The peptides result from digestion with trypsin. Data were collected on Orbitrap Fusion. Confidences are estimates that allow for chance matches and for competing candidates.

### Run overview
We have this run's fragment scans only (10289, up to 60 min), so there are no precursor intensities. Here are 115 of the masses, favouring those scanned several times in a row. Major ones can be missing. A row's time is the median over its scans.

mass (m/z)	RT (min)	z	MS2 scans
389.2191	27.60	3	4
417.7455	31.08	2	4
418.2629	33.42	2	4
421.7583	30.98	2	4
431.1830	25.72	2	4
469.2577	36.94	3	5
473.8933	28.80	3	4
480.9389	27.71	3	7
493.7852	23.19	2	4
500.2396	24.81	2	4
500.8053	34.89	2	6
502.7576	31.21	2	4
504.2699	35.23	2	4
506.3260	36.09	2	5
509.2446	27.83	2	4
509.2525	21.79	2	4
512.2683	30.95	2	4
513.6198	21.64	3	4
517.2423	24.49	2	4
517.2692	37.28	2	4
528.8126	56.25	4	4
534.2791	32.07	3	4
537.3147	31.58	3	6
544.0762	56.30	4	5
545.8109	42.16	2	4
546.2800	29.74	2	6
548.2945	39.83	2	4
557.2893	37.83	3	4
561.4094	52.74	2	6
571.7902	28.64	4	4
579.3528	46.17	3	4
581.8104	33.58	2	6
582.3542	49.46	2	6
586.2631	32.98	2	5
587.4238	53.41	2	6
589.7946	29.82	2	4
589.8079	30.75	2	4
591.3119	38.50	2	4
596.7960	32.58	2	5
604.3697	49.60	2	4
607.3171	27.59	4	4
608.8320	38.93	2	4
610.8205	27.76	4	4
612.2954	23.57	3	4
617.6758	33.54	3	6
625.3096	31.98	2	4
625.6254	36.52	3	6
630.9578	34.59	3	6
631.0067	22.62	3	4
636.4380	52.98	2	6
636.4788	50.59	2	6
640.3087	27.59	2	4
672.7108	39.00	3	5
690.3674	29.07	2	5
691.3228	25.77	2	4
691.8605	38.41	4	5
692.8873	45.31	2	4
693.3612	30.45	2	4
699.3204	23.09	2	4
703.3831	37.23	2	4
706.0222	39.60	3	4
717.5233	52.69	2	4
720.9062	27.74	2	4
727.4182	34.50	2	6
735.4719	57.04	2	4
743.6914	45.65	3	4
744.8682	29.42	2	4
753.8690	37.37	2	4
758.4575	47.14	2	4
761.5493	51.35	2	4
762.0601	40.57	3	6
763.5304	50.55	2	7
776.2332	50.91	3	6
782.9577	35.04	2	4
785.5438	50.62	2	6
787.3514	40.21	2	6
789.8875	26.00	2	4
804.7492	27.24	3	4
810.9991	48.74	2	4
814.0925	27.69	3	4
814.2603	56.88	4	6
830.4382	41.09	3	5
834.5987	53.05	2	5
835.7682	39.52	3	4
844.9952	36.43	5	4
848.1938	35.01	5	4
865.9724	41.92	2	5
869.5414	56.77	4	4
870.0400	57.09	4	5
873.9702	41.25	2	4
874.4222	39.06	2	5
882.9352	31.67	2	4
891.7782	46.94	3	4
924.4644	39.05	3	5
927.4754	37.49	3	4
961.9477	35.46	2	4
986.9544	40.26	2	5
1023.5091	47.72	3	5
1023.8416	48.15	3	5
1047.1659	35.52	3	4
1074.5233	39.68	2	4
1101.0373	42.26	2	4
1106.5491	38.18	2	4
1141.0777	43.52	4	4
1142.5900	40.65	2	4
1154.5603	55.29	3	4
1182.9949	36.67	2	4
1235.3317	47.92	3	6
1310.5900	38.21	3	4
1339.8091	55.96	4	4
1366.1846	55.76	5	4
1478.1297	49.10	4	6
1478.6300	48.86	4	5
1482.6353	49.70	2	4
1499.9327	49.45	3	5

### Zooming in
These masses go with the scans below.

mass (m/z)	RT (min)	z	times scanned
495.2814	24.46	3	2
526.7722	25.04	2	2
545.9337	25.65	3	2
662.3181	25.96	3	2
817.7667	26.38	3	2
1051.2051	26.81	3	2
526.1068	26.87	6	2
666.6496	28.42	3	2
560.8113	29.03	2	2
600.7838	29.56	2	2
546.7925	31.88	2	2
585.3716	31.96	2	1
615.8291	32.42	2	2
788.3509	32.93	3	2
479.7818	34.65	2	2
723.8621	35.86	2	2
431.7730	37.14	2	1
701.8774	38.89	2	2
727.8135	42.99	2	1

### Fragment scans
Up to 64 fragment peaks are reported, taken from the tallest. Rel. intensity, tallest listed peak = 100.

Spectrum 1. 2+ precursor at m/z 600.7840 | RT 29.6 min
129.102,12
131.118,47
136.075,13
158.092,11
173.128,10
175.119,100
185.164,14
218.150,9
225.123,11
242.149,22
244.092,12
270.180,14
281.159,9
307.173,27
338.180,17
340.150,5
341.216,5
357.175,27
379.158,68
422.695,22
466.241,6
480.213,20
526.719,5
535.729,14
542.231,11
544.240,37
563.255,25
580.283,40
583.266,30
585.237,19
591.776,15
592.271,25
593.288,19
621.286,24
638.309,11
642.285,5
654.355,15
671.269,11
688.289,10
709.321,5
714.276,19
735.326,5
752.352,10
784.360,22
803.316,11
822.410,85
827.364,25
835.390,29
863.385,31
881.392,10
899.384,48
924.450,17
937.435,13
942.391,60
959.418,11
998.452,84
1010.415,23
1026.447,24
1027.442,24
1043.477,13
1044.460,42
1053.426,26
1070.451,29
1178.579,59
First choice: LQDLENQYR and a sodium ion in place of a proton (+21.982 Da), position not fixed by the fragments
ID confidence: 90%
Fragment matches: [(175.119, "y1"), (338.180, "y2"), (466.241, "y3"), (580.283, "y4"), (709.321, "y5"), (822.410, "y6"), (959.418, "y7"), (480.213, "y7²⁺"), (544.240, "y8²⁺"), (242.149, "b2"), (379.158, "b3"), (621.286, "b5"), (735.326, "b6"), (863.385, "b7"), (1026.447, "b8"), (158.092, "y1-NH3"), (563.255, "y4-NH3"), (942.391, "y7-NH3"), (1070.451, "y8-NH3"), (535.729, "y8-NH3²⁺"), (225.123, "b2-NH3"), (593.288, "a5"), (835.390, "a7"), (998.452, "a8"), (591.776, "precursor-H2O²⁺"), (592.271, "precursor-NH3²⁺"), (244.092, "internal EN"), (357.175, "internal LEN"), (136.075, "immonium Y"), (1027.442, "b8 M+1")]

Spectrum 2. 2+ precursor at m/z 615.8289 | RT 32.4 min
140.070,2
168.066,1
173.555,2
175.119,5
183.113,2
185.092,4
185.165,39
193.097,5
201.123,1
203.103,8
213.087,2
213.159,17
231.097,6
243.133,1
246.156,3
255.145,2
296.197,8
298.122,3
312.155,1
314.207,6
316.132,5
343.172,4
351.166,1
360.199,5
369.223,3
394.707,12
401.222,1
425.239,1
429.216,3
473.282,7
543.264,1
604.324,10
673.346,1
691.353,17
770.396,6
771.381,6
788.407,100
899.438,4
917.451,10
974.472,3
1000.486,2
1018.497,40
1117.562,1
First choice: LVTEPSMINAR
ID confidence: 99%
Fragment matches: [(175.119, "y1"), (246.156, "y2"), (360.199, "y3"), (473.282, "y4"), (604.324, "y5"), (691.353, "y6"), (788.407, "y7"), (394.707, "y7²⁺"), (917.451, "y8"), (1018.497, "y9"), (1117.562, "y10"), (213.159, "b2"), (314.207, "b3"), (343.172, "y3-NH3"), (673.346, "y6-H2O"), (770.396, "y7-H2O"), (771.381, "y7-NH3"), (899.438, "y8-H2O"), (1000.486, "y9-H2O"), (296.197, "b3-H2O"), (425.239, "b4-H2O"), (185.165, "a2"), (183.113, "internal VT-H2O"), (185.092, "internal PS"), (201.123, "internal VT"), (203.103, "internal TE-CO"), (213.087, "internal TE-H2O"), (231.097, "internal TE"), (298.122, "internal PSM-H2O"), (316.132, "internal PSM"), (429.216, "internal PSMI")]

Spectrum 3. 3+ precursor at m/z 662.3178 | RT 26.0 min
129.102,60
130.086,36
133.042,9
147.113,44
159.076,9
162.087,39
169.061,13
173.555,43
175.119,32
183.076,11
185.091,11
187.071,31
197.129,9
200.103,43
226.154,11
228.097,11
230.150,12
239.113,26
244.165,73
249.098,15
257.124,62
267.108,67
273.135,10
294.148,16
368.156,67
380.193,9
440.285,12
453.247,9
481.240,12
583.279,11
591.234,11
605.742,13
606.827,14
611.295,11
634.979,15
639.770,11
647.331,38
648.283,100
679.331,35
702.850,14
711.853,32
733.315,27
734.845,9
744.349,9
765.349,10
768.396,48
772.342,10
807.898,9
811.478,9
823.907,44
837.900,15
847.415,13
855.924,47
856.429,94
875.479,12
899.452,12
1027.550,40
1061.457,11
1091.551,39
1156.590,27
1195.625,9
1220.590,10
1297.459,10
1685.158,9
First choice: EGAQLEHESEGGRTPLM[Oxidation]K
ID confidence: 90%
Fragment matches: [(147.113, "y1"), (294.148, "y2"), (875.479, "y8"), (1091.551, "y10"), (1220.590, "y11"), (679.331, "y12²⁺"), (187.071, "b2"), (765.349, "b7"), (129.102, "y1-H2O"), (130.086, "y1-NH3"), (230.150, "y2-CH4SO"), (440.285, "y4-CH4SO"), (811.478, "y8-CH4SO"), (1027.550, "y10-CH4SO"), (1156.590, "y11-CH4SO"), (647.331, "y12-CH4SO²⁺"), (734.845, "y13-H2O²⁺"), (169.061, "b2-H2O"), (368.156, "b4-H2O"), (481.240, "b5-H2O"), (159.076, "a2"), (257.124, "internal GAQ"), (380.193, "internal LEH")]

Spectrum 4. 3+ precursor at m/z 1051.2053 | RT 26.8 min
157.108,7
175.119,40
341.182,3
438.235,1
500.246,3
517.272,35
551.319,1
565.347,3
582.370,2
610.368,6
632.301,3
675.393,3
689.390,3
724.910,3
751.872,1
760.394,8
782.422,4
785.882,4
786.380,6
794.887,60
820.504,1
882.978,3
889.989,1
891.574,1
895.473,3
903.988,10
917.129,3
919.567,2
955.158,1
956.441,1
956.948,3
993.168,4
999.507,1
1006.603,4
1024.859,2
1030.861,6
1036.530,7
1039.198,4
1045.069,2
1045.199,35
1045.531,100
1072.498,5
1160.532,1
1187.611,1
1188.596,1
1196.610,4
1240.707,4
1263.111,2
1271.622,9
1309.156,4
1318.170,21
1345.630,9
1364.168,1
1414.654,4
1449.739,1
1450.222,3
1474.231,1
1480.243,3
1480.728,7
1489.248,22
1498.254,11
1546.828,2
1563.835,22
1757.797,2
First choice: RPTAAIPIVSPHHADSRPANSSEKDNIDR
ID confidence: 99%
Fragment matches: [(175.119, "y1"), (517.272, "y4"), (632.301, "y5"), (760.394, "y6"), (1345.630, "y12"), (794.887, "y14²⁺"), (956.441, "y17²⁺"), (1271.622, "y23²⁺"), (1498.254, "y28²⁺"), (610.368, "b6"), (820.504, "b8"), (919.567, "b9"), (1006.603, "b10"), (1240.707, "b12"), (689.390, "b13²⁺"), (724.910, "b14²⁺"), (1563.835, "b15"), (782.422, "b15²⁺"), (903.988, "b17²⁺"), (1196.610, "b23²⁺"), (1318.170, "b25²⁺"), (1489.248, "b28²⁺"), (157.108, "y1-H2O"), (500.246, "y4-NH3"), (785.882, "y14-H2O²⁺"), (786.380, "y14-NH3²⁺"), (1757.797, "y16-NH3"), (1263.111, "y23-NH3²⁺"), (895.473, "b17-NH3²⁺"), (1187.611, "b23-H2O²⁺"), (1309.156, "b25-H2O²⁺"), (1480.243, "b28-H2O²⁺"), (1480.728, "b28-NH3²⁺"), (582.370, "a6"), (891.574, "a9"), (1045.199, "precursor-H2O³⁺"), (1045.531, "precursor-NH3³⁺"), (341.182, "internal PTAA"), (551.319, "internal PTAAIP")]

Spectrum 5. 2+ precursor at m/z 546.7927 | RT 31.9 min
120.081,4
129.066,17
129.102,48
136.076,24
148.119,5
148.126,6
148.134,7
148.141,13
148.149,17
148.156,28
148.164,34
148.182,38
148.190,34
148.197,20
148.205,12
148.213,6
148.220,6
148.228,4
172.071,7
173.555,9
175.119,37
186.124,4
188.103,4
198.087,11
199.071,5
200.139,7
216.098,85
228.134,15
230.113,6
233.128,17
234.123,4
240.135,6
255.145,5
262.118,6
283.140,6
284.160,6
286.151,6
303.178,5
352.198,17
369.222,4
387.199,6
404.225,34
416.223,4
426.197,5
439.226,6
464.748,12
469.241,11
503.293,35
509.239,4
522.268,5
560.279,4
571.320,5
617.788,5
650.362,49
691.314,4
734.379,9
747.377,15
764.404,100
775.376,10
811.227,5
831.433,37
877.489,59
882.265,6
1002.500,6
First choice: TNINFVTQR
ID confidence: 99%
Fragment matches: [(175.119, "y1"), (303.178, "y2"), (404.225, "y3"), (503.293, "y4"), (650.362, "y5"), (764.404, "y6"), (877.489, "y7"), (216.098, "b2"), (286.151, "y2-NH3"), (387.199, "y3-NH3"), (747.377, "y6-NH3"), (198.087, "b2-H2O"), (199.071, "b2-NH3"), (426.197, "b4-NH3"), (188.103, "a2"), (200.139, "internal NI-CO"), (228.134, "internal NI"), (230.113, "internal TQ"), (234.123, "internal NF-CO"), (262.118, "internal NF"), (120.081, "immonium F")]

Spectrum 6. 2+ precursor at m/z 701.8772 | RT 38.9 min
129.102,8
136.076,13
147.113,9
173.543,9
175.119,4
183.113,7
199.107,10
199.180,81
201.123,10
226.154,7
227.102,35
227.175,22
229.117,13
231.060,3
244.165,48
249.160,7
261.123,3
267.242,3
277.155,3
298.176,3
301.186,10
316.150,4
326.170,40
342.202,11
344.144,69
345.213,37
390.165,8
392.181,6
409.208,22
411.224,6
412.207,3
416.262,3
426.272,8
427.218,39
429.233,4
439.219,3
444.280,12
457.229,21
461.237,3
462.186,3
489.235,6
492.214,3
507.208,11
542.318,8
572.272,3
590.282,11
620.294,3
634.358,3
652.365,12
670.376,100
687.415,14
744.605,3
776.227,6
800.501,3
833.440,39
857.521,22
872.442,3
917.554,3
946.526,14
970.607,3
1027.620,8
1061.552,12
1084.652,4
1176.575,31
First choice: ILDDLYPEVTPK
ID confidence: 99%
Fragment matches: [(147.113, "y1"), (244.165, "y2"), (345.213, "y3"), (444.280, "y4"), (670.376, "y6"), (833.440, "y7"), (946.526, "y8"), (1061.552, "y9"), (1176.575, "y10"), (227.175, "b2"), (342.202, "b3"), (457.229, "b4"), (129.102, "y1-H2O"), (226.154, "y2-H2O"), (426.272, "y4-H2O"), (652.365, "y6-H2O"), (439.219, "b4-H2O"), (199.180, "a2"), (429.233, "a4"), (183.113, "internal VT-H2O"), (199.107, "internal TP"), (201.123, "internal VT"), (227.102, "internal PE"), (229.117, "internal LD"), (231.060, "internal DD"), (249.160, "internal LY-CO"), (261.123, "internal YP"), (277.155, "internal LY"), (298.176, "internal VTP"), (326.170, "internal PEV"), (344.144, "internal LDD"), (390.165, "internal YPE"), (392.181, "internal DLY"), (427.218, "internal PEVT"), (489.235, "internal DLYP"), (507.208, "internal DDLY"), (136.076, "immonium Y")]

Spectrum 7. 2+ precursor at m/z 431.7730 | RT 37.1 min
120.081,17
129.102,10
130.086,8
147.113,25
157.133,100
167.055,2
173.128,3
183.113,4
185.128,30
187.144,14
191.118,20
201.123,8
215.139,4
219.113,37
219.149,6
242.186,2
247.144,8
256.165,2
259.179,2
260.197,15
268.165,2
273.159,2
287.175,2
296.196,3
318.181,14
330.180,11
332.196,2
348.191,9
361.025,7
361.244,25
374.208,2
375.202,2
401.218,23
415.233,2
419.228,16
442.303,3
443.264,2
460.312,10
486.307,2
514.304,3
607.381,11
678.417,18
First choice: ALAFVTIK
ID confidence: 99%
Fragment matches: [(147.113, "y1"), (260.197, "y2"), (361.244, "y3"), (460.312, "y4"), (607.381, "y5"), (678.417, "y6"), (185.128, "b2"), (256.165, "b3"), (129.102, "y1-H2O"), (130.086, "y1-NH3"), (242.186, "y2-H2O"), (442.303, "y4-H2O"), (157.133, "a2"), (173.128, "internal VT-CO"), (183.113, "internal VT-H2O"), (187.144, "internal TI-CO"), (191.118, "internal AF-CO"), (201.123, "internal VT"), (215.139, "internal TI"), (219.113, "internal AF"), (219.149, "internal FV-CO"), (247.144, "internal FV"), (318.181, "internal AFV"), (330.180, "internal FVT-H2O"), (332.196, "internal LAF"), (348.191, "internal FVT"), (419.228, "internal AFVT"), (120.081, "immonium F")]

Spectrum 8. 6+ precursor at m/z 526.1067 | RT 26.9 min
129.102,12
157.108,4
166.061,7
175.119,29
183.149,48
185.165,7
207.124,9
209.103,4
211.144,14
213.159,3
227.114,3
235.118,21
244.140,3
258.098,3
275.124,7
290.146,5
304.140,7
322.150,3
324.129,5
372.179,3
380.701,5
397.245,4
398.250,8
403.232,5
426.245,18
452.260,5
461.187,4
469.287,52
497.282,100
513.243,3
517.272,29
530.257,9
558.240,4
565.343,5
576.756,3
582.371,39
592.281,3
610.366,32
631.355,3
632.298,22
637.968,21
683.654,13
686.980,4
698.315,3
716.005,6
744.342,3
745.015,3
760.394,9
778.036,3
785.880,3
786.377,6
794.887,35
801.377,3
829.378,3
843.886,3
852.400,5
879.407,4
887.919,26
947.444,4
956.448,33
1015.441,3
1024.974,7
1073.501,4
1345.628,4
The same neutral mass as scan 4, in a different charge state and at about the same time. Recurring here: that scan's b6, y1, y4, y5, y6, y12, y14²⁺ and y17²⁺.
First choice: RPTAAIPIVSPHHADSRPANSSEKDNIDR
ID confidence: 99%
Fragment matches: [(175.119, "y1"), (290.146, "y2"), (403.232, "y3"), (517.272, "y4"), (632.298, "y5"), (760.394, "y6"), (380.701, "y6²⁺"), (1345.628, "y12"), (794.887, "y14²⁺"), (530.257, "y14³⁺"), (852.400, "y15²⁺"), (887.919, "y16²⁺"), (592.281, "y16³⁺"), (956.448, "y17²⁺"), (637.968, "y17³⁺"), (1024.974, "y18²⁺"), (683.654, "y18³⁺"), (1073.501, "y19²⁺"), (716.005, "y19³⁺"), (745.015, "y20³⁺"), (778.036, "y21³⁺"), (426.245, "b4"), (497.282, "b5"), (610.366, "b6"), (157.108, "y1-H2O"), (785.880, "y14-H2O²⁺"), (786.377, "y14-NH3²⁺"), (843.886, "y15-NH3²⁺"), (879.407, "y16-NH3²⁺"), (947.444, "y17-H2O²⁺"), (398.250, "a4"), (469.287, "a5"), (582.371, "a6"), (183.149, "internal IP-CO"), (185.165, "internal IV-CO"), (207.124, "internal PH-CO"), (209.103, "internal HA"), (211.144, "internal IP"), (213.159, "internal IV"), (235.118, "internal PH"), (244.140, "internal SR"), (275.124, "internal HH"), (304.140, "internal SPH-H2O"), (322.150, "internal SPH"), (324.129, "internal HAD"), (372.179, "internal PHH"), (397.245, "internal PIVS"), (461.187, "internal HHAD"), (558.240, "internal PHHAD"), (631.355, "internal PIVSPH")]

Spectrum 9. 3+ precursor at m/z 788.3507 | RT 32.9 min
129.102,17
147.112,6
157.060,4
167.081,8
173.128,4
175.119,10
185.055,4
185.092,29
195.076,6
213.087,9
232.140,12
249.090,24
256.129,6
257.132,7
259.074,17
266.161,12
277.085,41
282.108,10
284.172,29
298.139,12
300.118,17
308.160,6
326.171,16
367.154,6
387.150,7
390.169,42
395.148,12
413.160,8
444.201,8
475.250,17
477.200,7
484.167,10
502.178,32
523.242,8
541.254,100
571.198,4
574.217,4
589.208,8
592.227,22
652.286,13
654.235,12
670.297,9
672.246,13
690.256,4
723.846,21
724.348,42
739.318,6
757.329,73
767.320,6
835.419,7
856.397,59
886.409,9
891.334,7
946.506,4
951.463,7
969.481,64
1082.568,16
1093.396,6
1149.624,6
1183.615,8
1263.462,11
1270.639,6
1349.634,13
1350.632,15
First choice: M[Oxidation]ELSDPSDSDSTILVSEPC[Carbamidomethyl]HK
ID confidence: 99%
Fragment matches: [(147.112, "y1"), (284.172, "y2"), (444.201, "y3"), (541.254, "y4"), (670.297, "y5"), (757.329, "y6"), (856.397, "y7"), (969.481, "y8"), (1082.568, "y9"), (1183.615, "y10"), (1270.639, "y11"), (886.409, "y16²⁺"), (277.085, "b2"), (390.169, "b3"), (477.200, "b4"), (592.227, "b5"), (891.334, "b8"), (1093.396, "b10"), (129.102, "y1-H2O"), (266.161, "y2-H2O"), (523.242, "y4-H2O"), (652.286, "y5-H2O"), (739.318, "y6-H2O"), (951.463, "y8-H2O"), (213.087, "b2-CH4SO"), (259.074, "b2-H2O"), (326.171, "b3-CH4SO"), (574.217, "b5-H2O"), (1263.462, "b12-H2O"), (249.090, "a2"), (167.081, "internal PS-H2O"), (185.092, "internal PS"), (282.108, "internal SDP-H2O"), (300.118, "internal SDP"), (387.150, "internal SDPS"), (395.148, "internal PC[Carbamidomethyl]H"), (502.178, "internal PSDSD"), (589.208, "internal PSDSDS")]

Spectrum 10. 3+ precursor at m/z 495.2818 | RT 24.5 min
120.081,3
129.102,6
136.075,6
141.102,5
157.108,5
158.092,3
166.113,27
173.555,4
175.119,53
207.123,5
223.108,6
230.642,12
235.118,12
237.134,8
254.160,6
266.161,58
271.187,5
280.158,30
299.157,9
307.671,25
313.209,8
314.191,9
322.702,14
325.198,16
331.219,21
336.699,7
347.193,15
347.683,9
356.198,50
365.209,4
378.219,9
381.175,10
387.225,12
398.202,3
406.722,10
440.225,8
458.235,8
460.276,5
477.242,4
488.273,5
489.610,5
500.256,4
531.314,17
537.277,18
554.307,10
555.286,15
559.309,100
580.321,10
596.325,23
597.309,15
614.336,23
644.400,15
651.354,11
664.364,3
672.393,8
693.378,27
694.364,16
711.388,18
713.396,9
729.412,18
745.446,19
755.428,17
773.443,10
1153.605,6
First choice: APRPHLTPPADRR
ID confidence: 99%
Fragment matches: [(175.119, "y1"), (331.219, "y2"), (166.113, "y2²⁺"), (614.336, "y5"), (307.671, "y5²⁺"), (711.388, "y6"), (356.198, "y6²⁺"), (406.722, "y7²⁺"), (580.321, "y10²⁺"), (325.198, "b3"), (559.309, "b5"), (280.158, "b5²⁺"), (672.393, "b6"), (336.699, "b6²⁺"), (773.443, "b7"), (387.225, "b7²⁺"), (1153.605, "b11"), (157.108, "y1-H2O"), (158.092, "y1-NH3"), (313.209, "y2-H2O"), (314.191, "y2-NH3"), (500.256, "y4-NH3"), (596.325, "y5-H2O"), (597.309, "y5-NH3"), (299.157, "y5-NH3²⁺"), (693.378, "y6-H2O"), (694.364, "y6-NH3"), (347.193, "y6-H2O²⁺"), (347.683, "y6-NH3²⁺"), (755.428, "b7-H2O"), (378.219, "b7-H2O²⁺"), (141.102, "a2"), (531.314, "a5"), (644.400, "a6"), (745.446, "a7"), (207.123, "internal PH-CO"), (235.118, "internal PH"), (254.160, "internal PR"), (381.175, "internal PPAD"), (440.225, "internal PADR"), (488.273, "internal PRPH"), (537.277, "internal PPADR")]

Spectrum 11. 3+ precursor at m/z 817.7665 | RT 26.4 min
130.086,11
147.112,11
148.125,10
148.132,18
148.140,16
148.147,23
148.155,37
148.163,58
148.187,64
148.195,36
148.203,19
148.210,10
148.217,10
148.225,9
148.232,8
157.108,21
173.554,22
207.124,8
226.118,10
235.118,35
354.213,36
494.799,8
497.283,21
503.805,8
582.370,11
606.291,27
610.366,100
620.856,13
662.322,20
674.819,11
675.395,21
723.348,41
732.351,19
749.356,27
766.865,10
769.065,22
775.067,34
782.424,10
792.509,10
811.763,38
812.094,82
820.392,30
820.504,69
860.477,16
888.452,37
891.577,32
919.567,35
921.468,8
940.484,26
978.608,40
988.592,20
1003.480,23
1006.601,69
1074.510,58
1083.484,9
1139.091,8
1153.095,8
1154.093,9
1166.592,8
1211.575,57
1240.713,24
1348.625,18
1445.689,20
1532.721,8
First choice: RPTAAIPIVSPHHADRPANSSEK
ID confidence: 99%
Fragment matches: [(147.112, "y1"), (732.351, "y7"), (888.452, "y8"), (1003.480, "y9"), (1074.510, "y10"), (1211.575, "y11"), (606.291, "y11²⁺"), (1348.625, "y12"), (674.819, "y12²⁺"), (1445.689, "y13"), (723.348, "y13²⁺"), (1532.721, "y14"), (766.865, "y14²⁺"), (921.468, "y17²⁺"), (497.283, "b5"), (610.366, "b6"), (354.213, "b7²⁺"), (820.504, "b8"), (919.567, "b9"), (1006.601, "b10"), (503.805, "b10²⁺"), (1240.713, "b12"), (620.856, "b12²⁺"), (782.424, "b15²⁺"), (860.477, "b16²⁺"), (1153.095, "b22²⁺"), (130.086, "y1-NH3"), (1139.091, "y22-H2O²⁺"), (988.592, "b10-H2O"), (494.799, "b10-H2O²⁺"), (582.370, "a6"), (792.509, "a8"), (891.577, "a9"), (978.608, "a10"), (811.763, "precursor-H2O³⁺"), (812.094, "precursor-NH3³⁺"), (207.124, "internal PH-CO"), (235.118, "internal PH")]

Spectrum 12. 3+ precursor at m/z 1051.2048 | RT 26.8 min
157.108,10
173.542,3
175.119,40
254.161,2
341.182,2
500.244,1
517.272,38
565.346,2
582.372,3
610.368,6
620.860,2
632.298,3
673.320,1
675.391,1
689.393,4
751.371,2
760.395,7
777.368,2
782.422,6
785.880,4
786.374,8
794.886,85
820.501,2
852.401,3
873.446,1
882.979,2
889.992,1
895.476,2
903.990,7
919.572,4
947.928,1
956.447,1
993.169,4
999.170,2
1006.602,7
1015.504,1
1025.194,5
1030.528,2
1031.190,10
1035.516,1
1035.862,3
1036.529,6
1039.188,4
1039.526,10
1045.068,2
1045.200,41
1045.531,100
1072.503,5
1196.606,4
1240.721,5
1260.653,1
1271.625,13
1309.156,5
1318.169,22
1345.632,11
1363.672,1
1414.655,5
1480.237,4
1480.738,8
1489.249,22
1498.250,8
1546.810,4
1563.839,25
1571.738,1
Same precursor as scan 4 and at about the same time. The peaks in common include that scan's y4, y5, y6, y12, y14²⁺, y17²⁺, y23²⁺ and y28²⁺.
First choice: RPTAAIPIVSPHHADSRPANSSEKDNIDR
ID confidence: 99%
Fragment matches: [(175.119, "y1"), (517.272, "y4"), (632.298, "y5"), (760.395, "y6"), (1345.632, "y12"), (673.320, "y12²⁺"), (751.371, "y13²⁺"), (794.886, "y14²⁺"), (852.401, "y15²⁺"), (956.447, "y17²⁺"), (1271.625, "y23²⁺"), (1363.672, "y25²⁺"), (1498.250, "y28²⁺"), (999.170, "y28³⁺"), (254.161, "b2"), (610.368, "b6"), (820.501, "b8"), (919.572, "b9"), (1006.602, "b10"), (1240.721, "b12"), (620.860, "b12²⁺"), (689.393, "b13²⁺"), (1563.839, "b15"), (782.422, "b15²⁺"), (903.990, "b17²⁺"), (1196.606, "b23²⁺"), (1260.653, "b24²⁺"), (1318.169, "b25²⁺"), (1489.249, "b28²⁺"), (157.108, "y1-H2O"), (500.244, "y4-NH3"), (1571.738, "y14-NH3"), (785.880, "y14-H2O²⁺"), (786.374, "y14-NH3²⁺"), (947.928, "y17-NH3²⁺"), (1546.810, "b15-NH3"), (895.476, "b17-NH3²⁺"), (1309.156, "b25-H2O²⁺"), (1480.237, "b28-H2O²⁺"), (1480.738, "b28-NH3²⁺"), (582.372, "a6"), (1045.200, "precursor-H2O³⁺"), (1045.531, "precursor-NH3³⁺"), (341.182, "internal PTAA")]

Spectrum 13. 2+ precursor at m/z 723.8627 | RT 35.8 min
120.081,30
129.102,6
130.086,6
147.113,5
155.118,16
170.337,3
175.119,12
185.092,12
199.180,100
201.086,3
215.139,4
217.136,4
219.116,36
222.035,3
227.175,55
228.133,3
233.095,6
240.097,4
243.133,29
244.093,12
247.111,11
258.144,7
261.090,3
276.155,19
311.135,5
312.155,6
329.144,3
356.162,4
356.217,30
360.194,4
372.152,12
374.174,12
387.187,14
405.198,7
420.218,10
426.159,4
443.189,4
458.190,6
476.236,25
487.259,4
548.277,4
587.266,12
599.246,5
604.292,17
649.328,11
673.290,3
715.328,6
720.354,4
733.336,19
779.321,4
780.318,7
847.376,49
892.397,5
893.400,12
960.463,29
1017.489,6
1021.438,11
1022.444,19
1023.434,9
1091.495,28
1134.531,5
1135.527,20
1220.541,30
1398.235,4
First choice: LLEMLNEQAEEK
ID confidence: 99%
Fragment matches: [(147.113, "y1"), (276.155, "y2"), (405.198, "y3"), (476.236, "y4"), (604.292, "y5"), (733.336, "y6"), (847.376, "y7"), (960.463, "y8"), (1091.495, "y9"), (1220.541, "y10"), (227.175, "b2"), (356.217, "b3"), (487.259, "b4"), (129.102, "y1-H2O"), (130.086, "y1-NH3"), (258.144, "y2-H2O"), (387.187, "y3-H2O"), (587.266, "y5-NH3"), (715.328, "y6-H2O"), (199.180, "a2"), (201.086, "internal AE"), (215.139, "internal LE-CO"), (228.133, "internal LN"), (233.095, "internal EM-CO"), (243.133, "internal LE"), (244.093, "internal NE"), (261.090, "internal EM"), (311.135, "internal EQA-H2O"), (329.144, "internal EQA"), (356.162, "internal LEM-H2O"), (372.152, "internal NEQ"), (374.174, "internal LEM"), (443.189, "internal NEQA"), (458.190, "internal EQAE")]

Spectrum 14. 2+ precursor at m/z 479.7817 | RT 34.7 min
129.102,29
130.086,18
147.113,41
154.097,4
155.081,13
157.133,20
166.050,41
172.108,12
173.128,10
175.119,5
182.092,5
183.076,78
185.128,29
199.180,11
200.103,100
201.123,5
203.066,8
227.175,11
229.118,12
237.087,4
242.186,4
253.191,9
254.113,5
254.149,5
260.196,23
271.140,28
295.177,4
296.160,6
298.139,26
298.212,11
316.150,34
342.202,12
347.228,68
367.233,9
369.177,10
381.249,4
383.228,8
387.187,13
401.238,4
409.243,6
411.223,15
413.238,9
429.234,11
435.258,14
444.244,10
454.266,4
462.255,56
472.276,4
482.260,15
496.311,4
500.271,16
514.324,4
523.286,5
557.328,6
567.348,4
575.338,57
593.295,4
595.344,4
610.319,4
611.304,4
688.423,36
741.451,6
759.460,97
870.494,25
First choice: AQALLDSLK
ID confidence: 99%
Fragment matches: [(147.113, "y1"), (260.196, "y2"), (347.228, "y3"), (462.255, "y4"), (575.338, "y5"), (688.423, "y6"), (759.460, "y7"), (200.103, "b2"), (271.140, "b3"), (129.102, "y1-H2O"), (130.086, "y1-NH3"), (242.186, "y2-H2O"), (444.244, "y4-H2O"), (557.328, "y5-H2O"), (741.451, "y7-H2O"), (870.494, "y8-NH3"), (435.258, "y8-H2O²⁺"), (182.092, "b2-H2O"), (183.076, "b2-NH3"), (254.113, "b3-NH3"), (172.108, "a2"), (157.133, "internal AL-CO"), (173.128, "internal SL-CO"), (185.128, "internal AL"), (199.180, "internal LL-CO"), (201.123, "internal SL"), (203.066, "internal DS"), (227.175, "internal LL"), (229.118, "internal LD"), (298.139, "internal LDS-H2O"), (298.212, "internal ALL"), (316.150, "internal LDS"), (342.202, "internal LLD"), (413.238, "internal ALLD"), (429.234, "internal LLDS")]

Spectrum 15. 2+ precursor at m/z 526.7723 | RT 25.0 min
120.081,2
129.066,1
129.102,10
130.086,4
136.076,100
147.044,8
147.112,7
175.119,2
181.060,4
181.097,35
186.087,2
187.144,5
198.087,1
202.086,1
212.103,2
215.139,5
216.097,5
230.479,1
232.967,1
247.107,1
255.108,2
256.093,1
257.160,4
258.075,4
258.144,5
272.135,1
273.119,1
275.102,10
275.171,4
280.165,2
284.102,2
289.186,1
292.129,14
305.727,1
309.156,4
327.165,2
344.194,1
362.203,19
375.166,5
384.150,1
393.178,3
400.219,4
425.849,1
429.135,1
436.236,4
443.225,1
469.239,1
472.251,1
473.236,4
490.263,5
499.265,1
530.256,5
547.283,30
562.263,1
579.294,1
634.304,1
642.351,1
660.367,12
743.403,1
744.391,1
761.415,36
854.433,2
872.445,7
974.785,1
First choice: YQTLGQSQK
ID confidence: 99%
Fragment matches: [(147.112, "y1"), (275.171, "y2"), (362.203, "y3"), (490.263, "y4"), (547.283, "y5"), (660.367, "y6"), (761.415, "y7"), (292.129, "b2"), (393.178, "b3"), (129.102, "y1-H2O"), (130.086, "y1-NH3"), (257.160, "y2-H2O"), (258.144, "y2-NH3"), (344.194, "y3-H2O"), (472.251, "y4-H2O"), (473.236, "y4-NH3"), (530.256, "y5-NH3"), (642.351, "y6-H2O"), (743.403, "y7-H2O"), (744.391, "y7-NH3"), (872.445, "y8-NH3"), (436.236, "y8-H2O²⁺"), (275.102, "b2-NH3"), (375.166, "b3-H2O"), (186.087, "internal GQ"), (187.144, "internal TL-CO"), (198.087, "internal QS-H2O"), (215.139, "internal TL"), (216.097, "internal QS"), (255.108, "internal GQS-H2O"), (273.119, "internal GQS"), (400.219, "internal QTLG"), (136.076, "immonium Y")]

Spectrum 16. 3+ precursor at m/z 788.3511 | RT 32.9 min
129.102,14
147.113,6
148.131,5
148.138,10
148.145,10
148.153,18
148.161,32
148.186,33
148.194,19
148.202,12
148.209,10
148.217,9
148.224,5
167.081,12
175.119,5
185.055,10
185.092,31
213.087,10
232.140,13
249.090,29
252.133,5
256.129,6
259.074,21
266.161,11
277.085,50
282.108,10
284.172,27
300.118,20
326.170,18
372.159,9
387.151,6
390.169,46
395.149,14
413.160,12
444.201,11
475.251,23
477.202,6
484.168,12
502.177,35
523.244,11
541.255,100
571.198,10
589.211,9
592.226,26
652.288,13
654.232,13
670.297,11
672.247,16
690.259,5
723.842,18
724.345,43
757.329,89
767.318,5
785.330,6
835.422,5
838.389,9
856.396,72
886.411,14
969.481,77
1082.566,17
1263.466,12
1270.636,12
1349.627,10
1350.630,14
The same precursor as scan 9 and at about the same time. Recurring here: that scan's y4, y5, y6, y7, y8, y9, y11 and y16²⁺.
First choice: M[Oxidation]ELSDPSDSDSTILVSEPC[Carbamidomethyl]HK
ID confidence: 99%
Fragment matches: [(147.113, "y1"), (284.172, "y2"), (444.201, "y3"), (541.255, "y4"), (670.297, "y5"), (757.329, "y6"), (856.396, "y7"), (969.481, "y8"), (1082.566, "y9"), (1270.636, "y11"), (886.411, "y16²⁺"), (277.085, "b2"), (390.169, "b3"), (477.202, "b4"), (592.226, "b5"), (129.102, "y1-H2O"), (266.161, "y2-H2O"), (523.244, "y4-H2O"), (652.288, "y5-H2O"), (838.389, "y7-H2O"), (213.087, "b2-CH4SO"), (259.074, "b2-H2O"), (326.170, "b3-CH4SO"), (372.159, "b3-H2O"), (1263.466, "b12-H2O"), (249.090, "a2"), (167.081, "internal PS-H2O"), (185.092, "internal PS"), (282.108, "internal SDP-H2O"), (300.118, "internal SDP"), (387.151, "internal SDPS"), (395.149, "internal PC[Carbamidomethyl]H"), (502.177, "internal PSDSD"), (589.211, "internal PSDSDS")]

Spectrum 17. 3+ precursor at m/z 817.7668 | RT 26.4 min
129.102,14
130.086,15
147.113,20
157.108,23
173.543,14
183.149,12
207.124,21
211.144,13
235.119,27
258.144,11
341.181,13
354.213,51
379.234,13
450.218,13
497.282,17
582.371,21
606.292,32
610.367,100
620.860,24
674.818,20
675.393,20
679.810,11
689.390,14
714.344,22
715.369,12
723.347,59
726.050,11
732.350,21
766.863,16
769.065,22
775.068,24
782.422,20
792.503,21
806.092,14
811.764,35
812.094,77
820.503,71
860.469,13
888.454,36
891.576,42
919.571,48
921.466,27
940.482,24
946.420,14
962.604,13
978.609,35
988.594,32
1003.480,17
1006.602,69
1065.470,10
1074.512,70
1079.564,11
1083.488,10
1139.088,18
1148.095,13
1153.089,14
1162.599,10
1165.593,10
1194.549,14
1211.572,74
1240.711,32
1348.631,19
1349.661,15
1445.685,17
Same precursor as scan 11 and at about the same time. Shared peaks include scan 11's y11, y11²⁺, y12, y12²⁺, y13, y13²⁺, y14²⁺ and y17²⁺.
First choice: RPTAAIPIVSPHHADRPANSSEK
ID confidence: 99%
Fragment matches: [(147.113, "y1"), (450.218, "y4"), (732.350, "y7"), (888.454, "y8"), (1003.480, "y9"), (1074.512, "y10"), (1211.572, "y11"), (606.292, "y11²⁺"), (1348.631, "y12"), (674.818, "y12²⁺"), (1445.685, "y13"), (723.347, "y13²⁺"), (766.863, "y14²⁺"), (921.466, "y17²⁺"), (1148.095, "y22²⁺"), (497.282, "b5"), (610.367, "b6"), (354.213, "b7²⁺"), (820.503, "b8"), (919.571, "b9"), (1006.602, "b10"), (1240.711, "b12"), (620.860, "b12²⁺"), (689.390, "b13²⁺"), (782.422, "b15²⁺"), (860.469, "b16²⁺"), (1153.089, "b22²⁺"), (129.102, "y1-H2O"), (130.086, "y1-NH3"), (258.144, "y2-H2O"), (714.344, "y7-H2O"), (1194.549, "y11-NH3"), (1139.088, "y22-H2O²⁺"), (988.594, "b10-H2O"), (1079.564, "b21-H2O²⁺"), (582.371, "a6"), (792.503, "a8"), (891.576, "a9"), (978.609, "a10"), (811.764, "precursor-H2O³⁺"), (812.094, "precursor-NH3³⁺"), (183.149, "internal IP-CO"), (207.124, "internal PH-CO"), (211.144, "internal IP"), (235.119, "internal PH"), (341.181, "internal PTAA")]

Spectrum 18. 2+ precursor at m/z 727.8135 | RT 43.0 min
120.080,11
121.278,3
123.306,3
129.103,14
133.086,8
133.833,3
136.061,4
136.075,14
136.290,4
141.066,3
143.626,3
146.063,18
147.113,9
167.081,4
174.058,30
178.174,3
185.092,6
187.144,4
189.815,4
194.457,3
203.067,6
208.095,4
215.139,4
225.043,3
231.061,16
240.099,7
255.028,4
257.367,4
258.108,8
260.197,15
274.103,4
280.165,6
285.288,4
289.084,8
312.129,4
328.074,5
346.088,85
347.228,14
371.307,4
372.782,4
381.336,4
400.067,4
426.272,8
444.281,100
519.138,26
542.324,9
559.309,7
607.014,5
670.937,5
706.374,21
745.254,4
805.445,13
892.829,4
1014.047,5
First choice: [Acetyl]-MDDDMVFDPSLK
ID confidence: 99%
Fragment matches: [(147.113, "y1"), (260.197, "y2"), (347.228, "y3"), (444.281, "y4"), (559.309, "y5"), (706.374, "y6"), (805.445, "y7"), (174.058, "b1"), (289.084, "b2"), (519.138, "b4"), (129.103, "y1-H2O"), (426.272, "y4-H2O"), (146.063, "a1"), (167.081, "internal PS-H2O"), (185.092, "internal PS"), (203.067, "internal DD-CO"), (231.061, "internal DD"), (346.088, "internal DDD"), (120.080, "immonium F")]

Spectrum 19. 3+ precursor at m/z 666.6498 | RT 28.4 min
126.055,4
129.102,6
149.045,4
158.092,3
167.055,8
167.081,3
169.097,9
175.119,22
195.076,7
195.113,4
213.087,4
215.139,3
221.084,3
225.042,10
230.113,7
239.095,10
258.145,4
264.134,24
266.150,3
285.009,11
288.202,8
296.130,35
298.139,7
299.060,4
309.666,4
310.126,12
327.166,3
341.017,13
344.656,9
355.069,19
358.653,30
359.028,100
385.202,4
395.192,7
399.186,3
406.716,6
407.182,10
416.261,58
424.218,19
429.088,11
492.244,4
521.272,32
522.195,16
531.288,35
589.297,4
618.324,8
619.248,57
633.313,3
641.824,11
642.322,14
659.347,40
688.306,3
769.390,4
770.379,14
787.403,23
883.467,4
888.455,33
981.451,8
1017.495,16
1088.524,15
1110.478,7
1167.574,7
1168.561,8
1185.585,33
First choice: KES[Phospho]PPPPPAETQQDGALR
ID confidence: 95%
Fragment matches: [(175.119, "y1"), (288.202, "y2"), (416.261, "y4"), (531.288, "y5"), (266.150, "y5²⁺"), (659.347, "y6"), (787.403, "y7"), (888.455, "y8"), (1017.495, "y9"), (1088.524, "y10"), (1185.585, "y11"), (641.824, "y12²⁺"), (258.145, "b2"), (522.195, "b4"), (619.248, "b5"), (310.126, "b5²⁺"), (358.653, "b6²⁺"), (407.182, "b7²⁺"), (981.451, "b9"), (1110.478, "b10"), (158.092, "y1-NH3"), (642.322, "y6-NH3"), (769.390, "y7-H2O"), (770.379, "y7-NH3"), (385.202, "y7-H2O²⁺"), (1167.574, "y11-H2O"), (1168.561, "y11-NH3"), (633.313, "y12-NH3²⁺"), (327.166, "b3-H3PO4"), (424.218, "b4-H3PO4"), (521.272, "b5-H3PO4"), (618.324, "b6-H3PO4"), (309.666, "b6-H3PO4²⁺"), (406.716, "b8-H3PO4²⁺"), (883.467, "b9-H3PO4"), (169.097, "internal PA"), (195.113, "internal PP"), (230.113, "internal TQ"), (298.139, "internal PAE"), (395.192, "internal PPAE"), (399.186, "internal PAET"), (492.244, "internal PPPAE"), (589.297, "internal PPPPAE")]

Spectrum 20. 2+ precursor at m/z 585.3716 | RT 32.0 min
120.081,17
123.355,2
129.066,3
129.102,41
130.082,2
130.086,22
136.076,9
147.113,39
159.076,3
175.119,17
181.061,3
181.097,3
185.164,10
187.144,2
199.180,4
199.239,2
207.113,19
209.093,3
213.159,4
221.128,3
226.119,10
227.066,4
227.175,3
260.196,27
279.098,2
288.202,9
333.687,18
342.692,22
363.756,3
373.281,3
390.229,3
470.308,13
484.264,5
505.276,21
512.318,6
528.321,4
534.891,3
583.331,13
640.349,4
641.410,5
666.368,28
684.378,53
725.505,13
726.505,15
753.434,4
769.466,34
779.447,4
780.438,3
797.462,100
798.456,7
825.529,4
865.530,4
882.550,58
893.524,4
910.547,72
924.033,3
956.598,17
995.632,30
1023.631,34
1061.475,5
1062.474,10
First choice: RQQAVTLLLK
ID confidence: 99%
Fragment matches: [(147.113, "y1"), (260.196, "y2"), (373.281, "y3"), (484.264, "b4"), (583.331, "b5"), (684.378, "b6"), (342.692, "b6²⁺"), (797.462, "b7"), (910.547, "b8"), (1023.631, "b9"), (512.318, "b9²⁺"), (129.102, "y1-H2O"), (130.086, "y1-NH3"), (995.632, "y9-H2O"), (666.368, "b6-H2O"), (333.687, "b6-H2O²⁺"), (779.447, "b7-H2O"), (780.438, "b7-NH3"), (390.229, "b7-H2O²⁺"), (893.524, "b8-NH3"), (769.466, "a7"), (882.550, "a8"), (199.180, "internal LL-CO"), (227.175, "internal LL")]

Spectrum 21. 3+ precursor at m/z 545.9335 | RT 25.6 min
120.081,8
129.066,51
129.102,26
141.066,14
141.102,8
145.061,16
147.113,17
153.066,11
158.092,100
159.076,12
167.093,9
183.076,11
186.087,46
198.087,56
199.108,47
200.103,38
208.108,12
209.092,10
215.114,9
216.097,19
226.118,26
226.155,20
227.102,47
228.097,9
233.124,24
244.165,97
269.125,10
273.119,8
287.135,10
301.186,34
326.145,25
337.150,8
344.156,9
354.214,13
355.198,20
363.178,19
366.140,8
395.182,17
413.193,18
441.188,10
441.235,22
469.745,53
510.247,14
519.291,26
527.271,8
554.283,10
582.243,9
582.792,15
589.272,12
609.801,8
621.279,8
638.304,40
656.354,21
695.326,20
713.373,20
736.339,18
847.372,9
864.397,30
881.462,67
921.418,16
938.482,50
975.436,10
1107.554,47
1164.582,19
First choice: GAGSAQPEPQH[Carbamidomethyl]FQPK
ID confidence: 65%
Not ruled out: GAGSAQPE[Carbamidomethyl]PQHFQPK, 5%
Fragment matches for the leading candidate: [(147.113, "y1"), (244.165, "y2"), (519.291, "y4"), (713.373, "y5"), (938.482, "y7"), (469.745, "y7²⁺"), (1164.582, "y9"), (582.792, "y9²⁺"), (129.066, "b2"), (186.087, "b3"), (273.119, "b4"), (344.156, "b5"), (129.102, "y1-H2O"), (226.155, "y2-H2O"), (354.214, "y3-H2O"), (355.198, "y3-NH3"), (638.304, "y10-NH3²⁺"), (326.145, "b5-H2O"), (736.339, "b14-H2O²⁺"), (158.092, "a3"), (141.066, "internal SA-H2O"), (145.061, "internal GS"), (159.076, "internal SA"), (198.087, "internal AGS-H2O"), (199.108, "internal PE-CO"), (200.103, "internal AQ"), (209.092, "internal PE-H2O"), (216.097, "internal AGS"), (226.118, "internal QP"), (227.102, "internal PE"), (269.125, "internal SAQ-H2O"), (287.135, "internal SAQ"), (695.326, "internal PQH[Carbamidomethyl]FQ"), (120.081, "immonium F")]

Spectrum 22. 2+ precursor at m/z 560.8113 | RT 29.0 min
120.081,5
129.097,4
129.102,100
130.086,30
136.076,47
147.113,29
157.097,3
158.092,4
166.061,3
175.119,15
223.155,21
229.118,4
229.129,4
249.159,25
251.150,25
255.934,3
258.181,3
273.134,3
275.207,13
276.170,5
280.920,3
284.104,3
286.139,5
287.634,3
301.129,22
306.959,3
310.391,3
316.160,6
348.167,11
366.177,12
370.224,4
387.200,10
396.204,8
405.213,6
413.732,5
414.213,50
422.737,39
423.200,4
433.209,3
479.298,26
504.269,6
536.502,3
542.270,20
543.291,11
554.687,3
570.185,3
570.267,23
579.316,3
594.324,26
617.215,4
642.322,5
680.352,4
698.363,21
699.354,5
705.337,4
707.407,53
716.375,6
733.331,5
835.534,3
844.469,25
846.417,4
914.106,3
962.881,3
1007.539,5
First choice: LYHLDGFKK
ID confidence: 99%
Fragment matches: [(147.113, "y1"), (275.207, "y2"), (479.298, "y4"), (594.324, "y5"), (707.407, "y6"), (844.469, "y7"), (422.737, "y7²⁺"), (1007.539, "y8"), (504.269, "y8²⁺"), (414.213, "b3"), (642.322, "b5"), (699.354, "b6"), (846.417, "b7"), (129.102, "y1-H2O"), (130.086, "y1-NH3"), (258.181, "y2-NH3"), (413.732, "y7-H2O²⁺"), (396.204, "b3-H2O"), (249.159, "a2"), (223.155, "internal HL-CO"), (229.118, "internal LD"), (251.150, "internal HL"), (273.134, "internal YH-CO"), (276.170, "internal FK"), (286.139, "internal LDG"), (301.129, "internal YH"), (366.177, "internal HLD"), (423.200, "internal HLDG"), (433.209, "internal LDGF"), (120.081, "immonium F"), (136.076, "immonium Y")]

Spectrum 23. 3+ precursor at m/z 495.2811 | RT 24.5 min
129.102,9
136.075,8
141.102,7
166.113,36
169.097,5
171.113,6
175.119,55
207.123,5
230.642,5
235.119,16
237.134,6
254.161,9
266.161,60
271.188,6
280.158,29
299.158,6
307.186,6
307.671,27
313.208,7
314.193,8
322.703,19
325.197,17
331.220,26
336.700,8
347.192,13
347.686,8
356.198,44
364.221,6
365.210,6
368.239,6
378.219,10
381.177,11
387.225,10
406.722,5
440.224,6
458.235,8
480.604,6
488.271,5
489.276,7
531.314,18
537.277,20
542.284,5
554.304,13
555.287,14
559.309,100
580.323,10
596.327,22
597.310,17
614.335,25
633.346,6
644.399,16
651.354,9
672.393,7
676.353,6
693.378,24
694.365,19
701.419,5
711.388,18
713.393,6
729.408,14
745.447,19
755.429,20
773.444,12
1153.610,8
The same precursor as scan 10 and at about the same time. Recurring here: scan 10's y2, y2²⁺, y5, y5²⁺, y6, y6²⁺, y7²⁺ and y10²⁺.
First choice: APRPHLTPPADRR
ID confidence: 99%
Fragment matches: [(175.119, "y1"), (331.220, "y2"), (166.113, "y2²⁺"), (614.335, "y5"), (307.671, "y5²⁺"), (711.388, "y6"), (356.198, "y6²⁺"), (406.722, "y7²⁺"), (580.323, "y10²⁺"), (169.097, "b2"), (325.197, "b3"), (559.309, "b5"), (280.158, "b5²⁺"), (672.393, "b6"), (336.700, "b6²⁺"), (773.444, "b7"), (387.225, "b7²⁺"), (1153.610, "b11"), (313.208, "y2-H2O"), (314.193, "y2-NH3"), (596.327, "y5-H2O"), (597.310, "y5-NH3"), (299.158, "y5-NH3²⁺"), (693.378, "y6-H2O"), (694.365, "y6-NH3"), (347.192, "y6-H2O²⁺"), (347.686, "y6-NH3²⁺"), (307.186, "b3-H2O"), (542.284, "b5-NH3"), (755.429, "b7-H2O"), (378.219, "b7-H2O²⁺"), (141.102, "a2"), (531.314, "a5"), (644.399, "a6"), (745.447, "a7"), (489.276, "precursor-H2O³⁺"), (207.123, "internal PH-CO"), (235.119, "internal PH"), (254.161, "internal PR"), (381.177, "internal PPAD"), (440.224, "internal PADR"), (488.271, "internal PRPH"), (537.277, "internal PPADR")]

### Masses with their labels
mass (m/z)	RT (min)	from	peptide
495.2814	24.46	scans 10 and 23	APRPHLTPPADRR
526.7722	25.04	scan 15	YQTLGQSQK
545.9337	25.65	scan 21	GAGSAQPEPQH[Carbamidomethyl]FQPK (uncertain)
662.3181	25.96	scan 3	EGAQLEHESEGGRTPLM[Oxidation]K
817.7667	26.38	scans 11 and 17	RPTAAIPIVSPHHADRPANSSEK
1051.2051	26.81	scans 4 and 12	RPTAAIPIVSPHHADSRPANSSEKDNIDR
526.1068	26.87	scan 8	RPTAAIPIVSPHHADSRPANSSEKDNIDR
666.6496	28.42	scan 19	KES[Phospho]PPPPPAETQQDGALR
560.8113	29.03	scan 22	LYHLDGFKK
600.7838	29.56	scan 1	LQDLENQYR, carrying a sodium ion in place of a proton (+21.982 Da) at an undetermined site
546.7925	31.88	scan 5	TNINFVTQR
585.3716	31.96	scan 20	RQQAVTLLLK
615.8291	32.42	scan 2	LVTEPSMINAR
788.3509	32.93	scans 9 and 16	M[Oxidation]ELSDPSDSDSTILVSEPC[Carbamidomethyl]HK
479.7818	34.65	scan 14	AQALLDSLK
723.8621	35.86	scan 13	LLEMLNEQAEEK
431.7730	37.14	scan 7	ALAFVTIK
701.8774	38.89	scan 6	ILDDLYPEVTPK
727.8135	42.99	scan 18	[Acetyl]-MDDDMVFDPSLK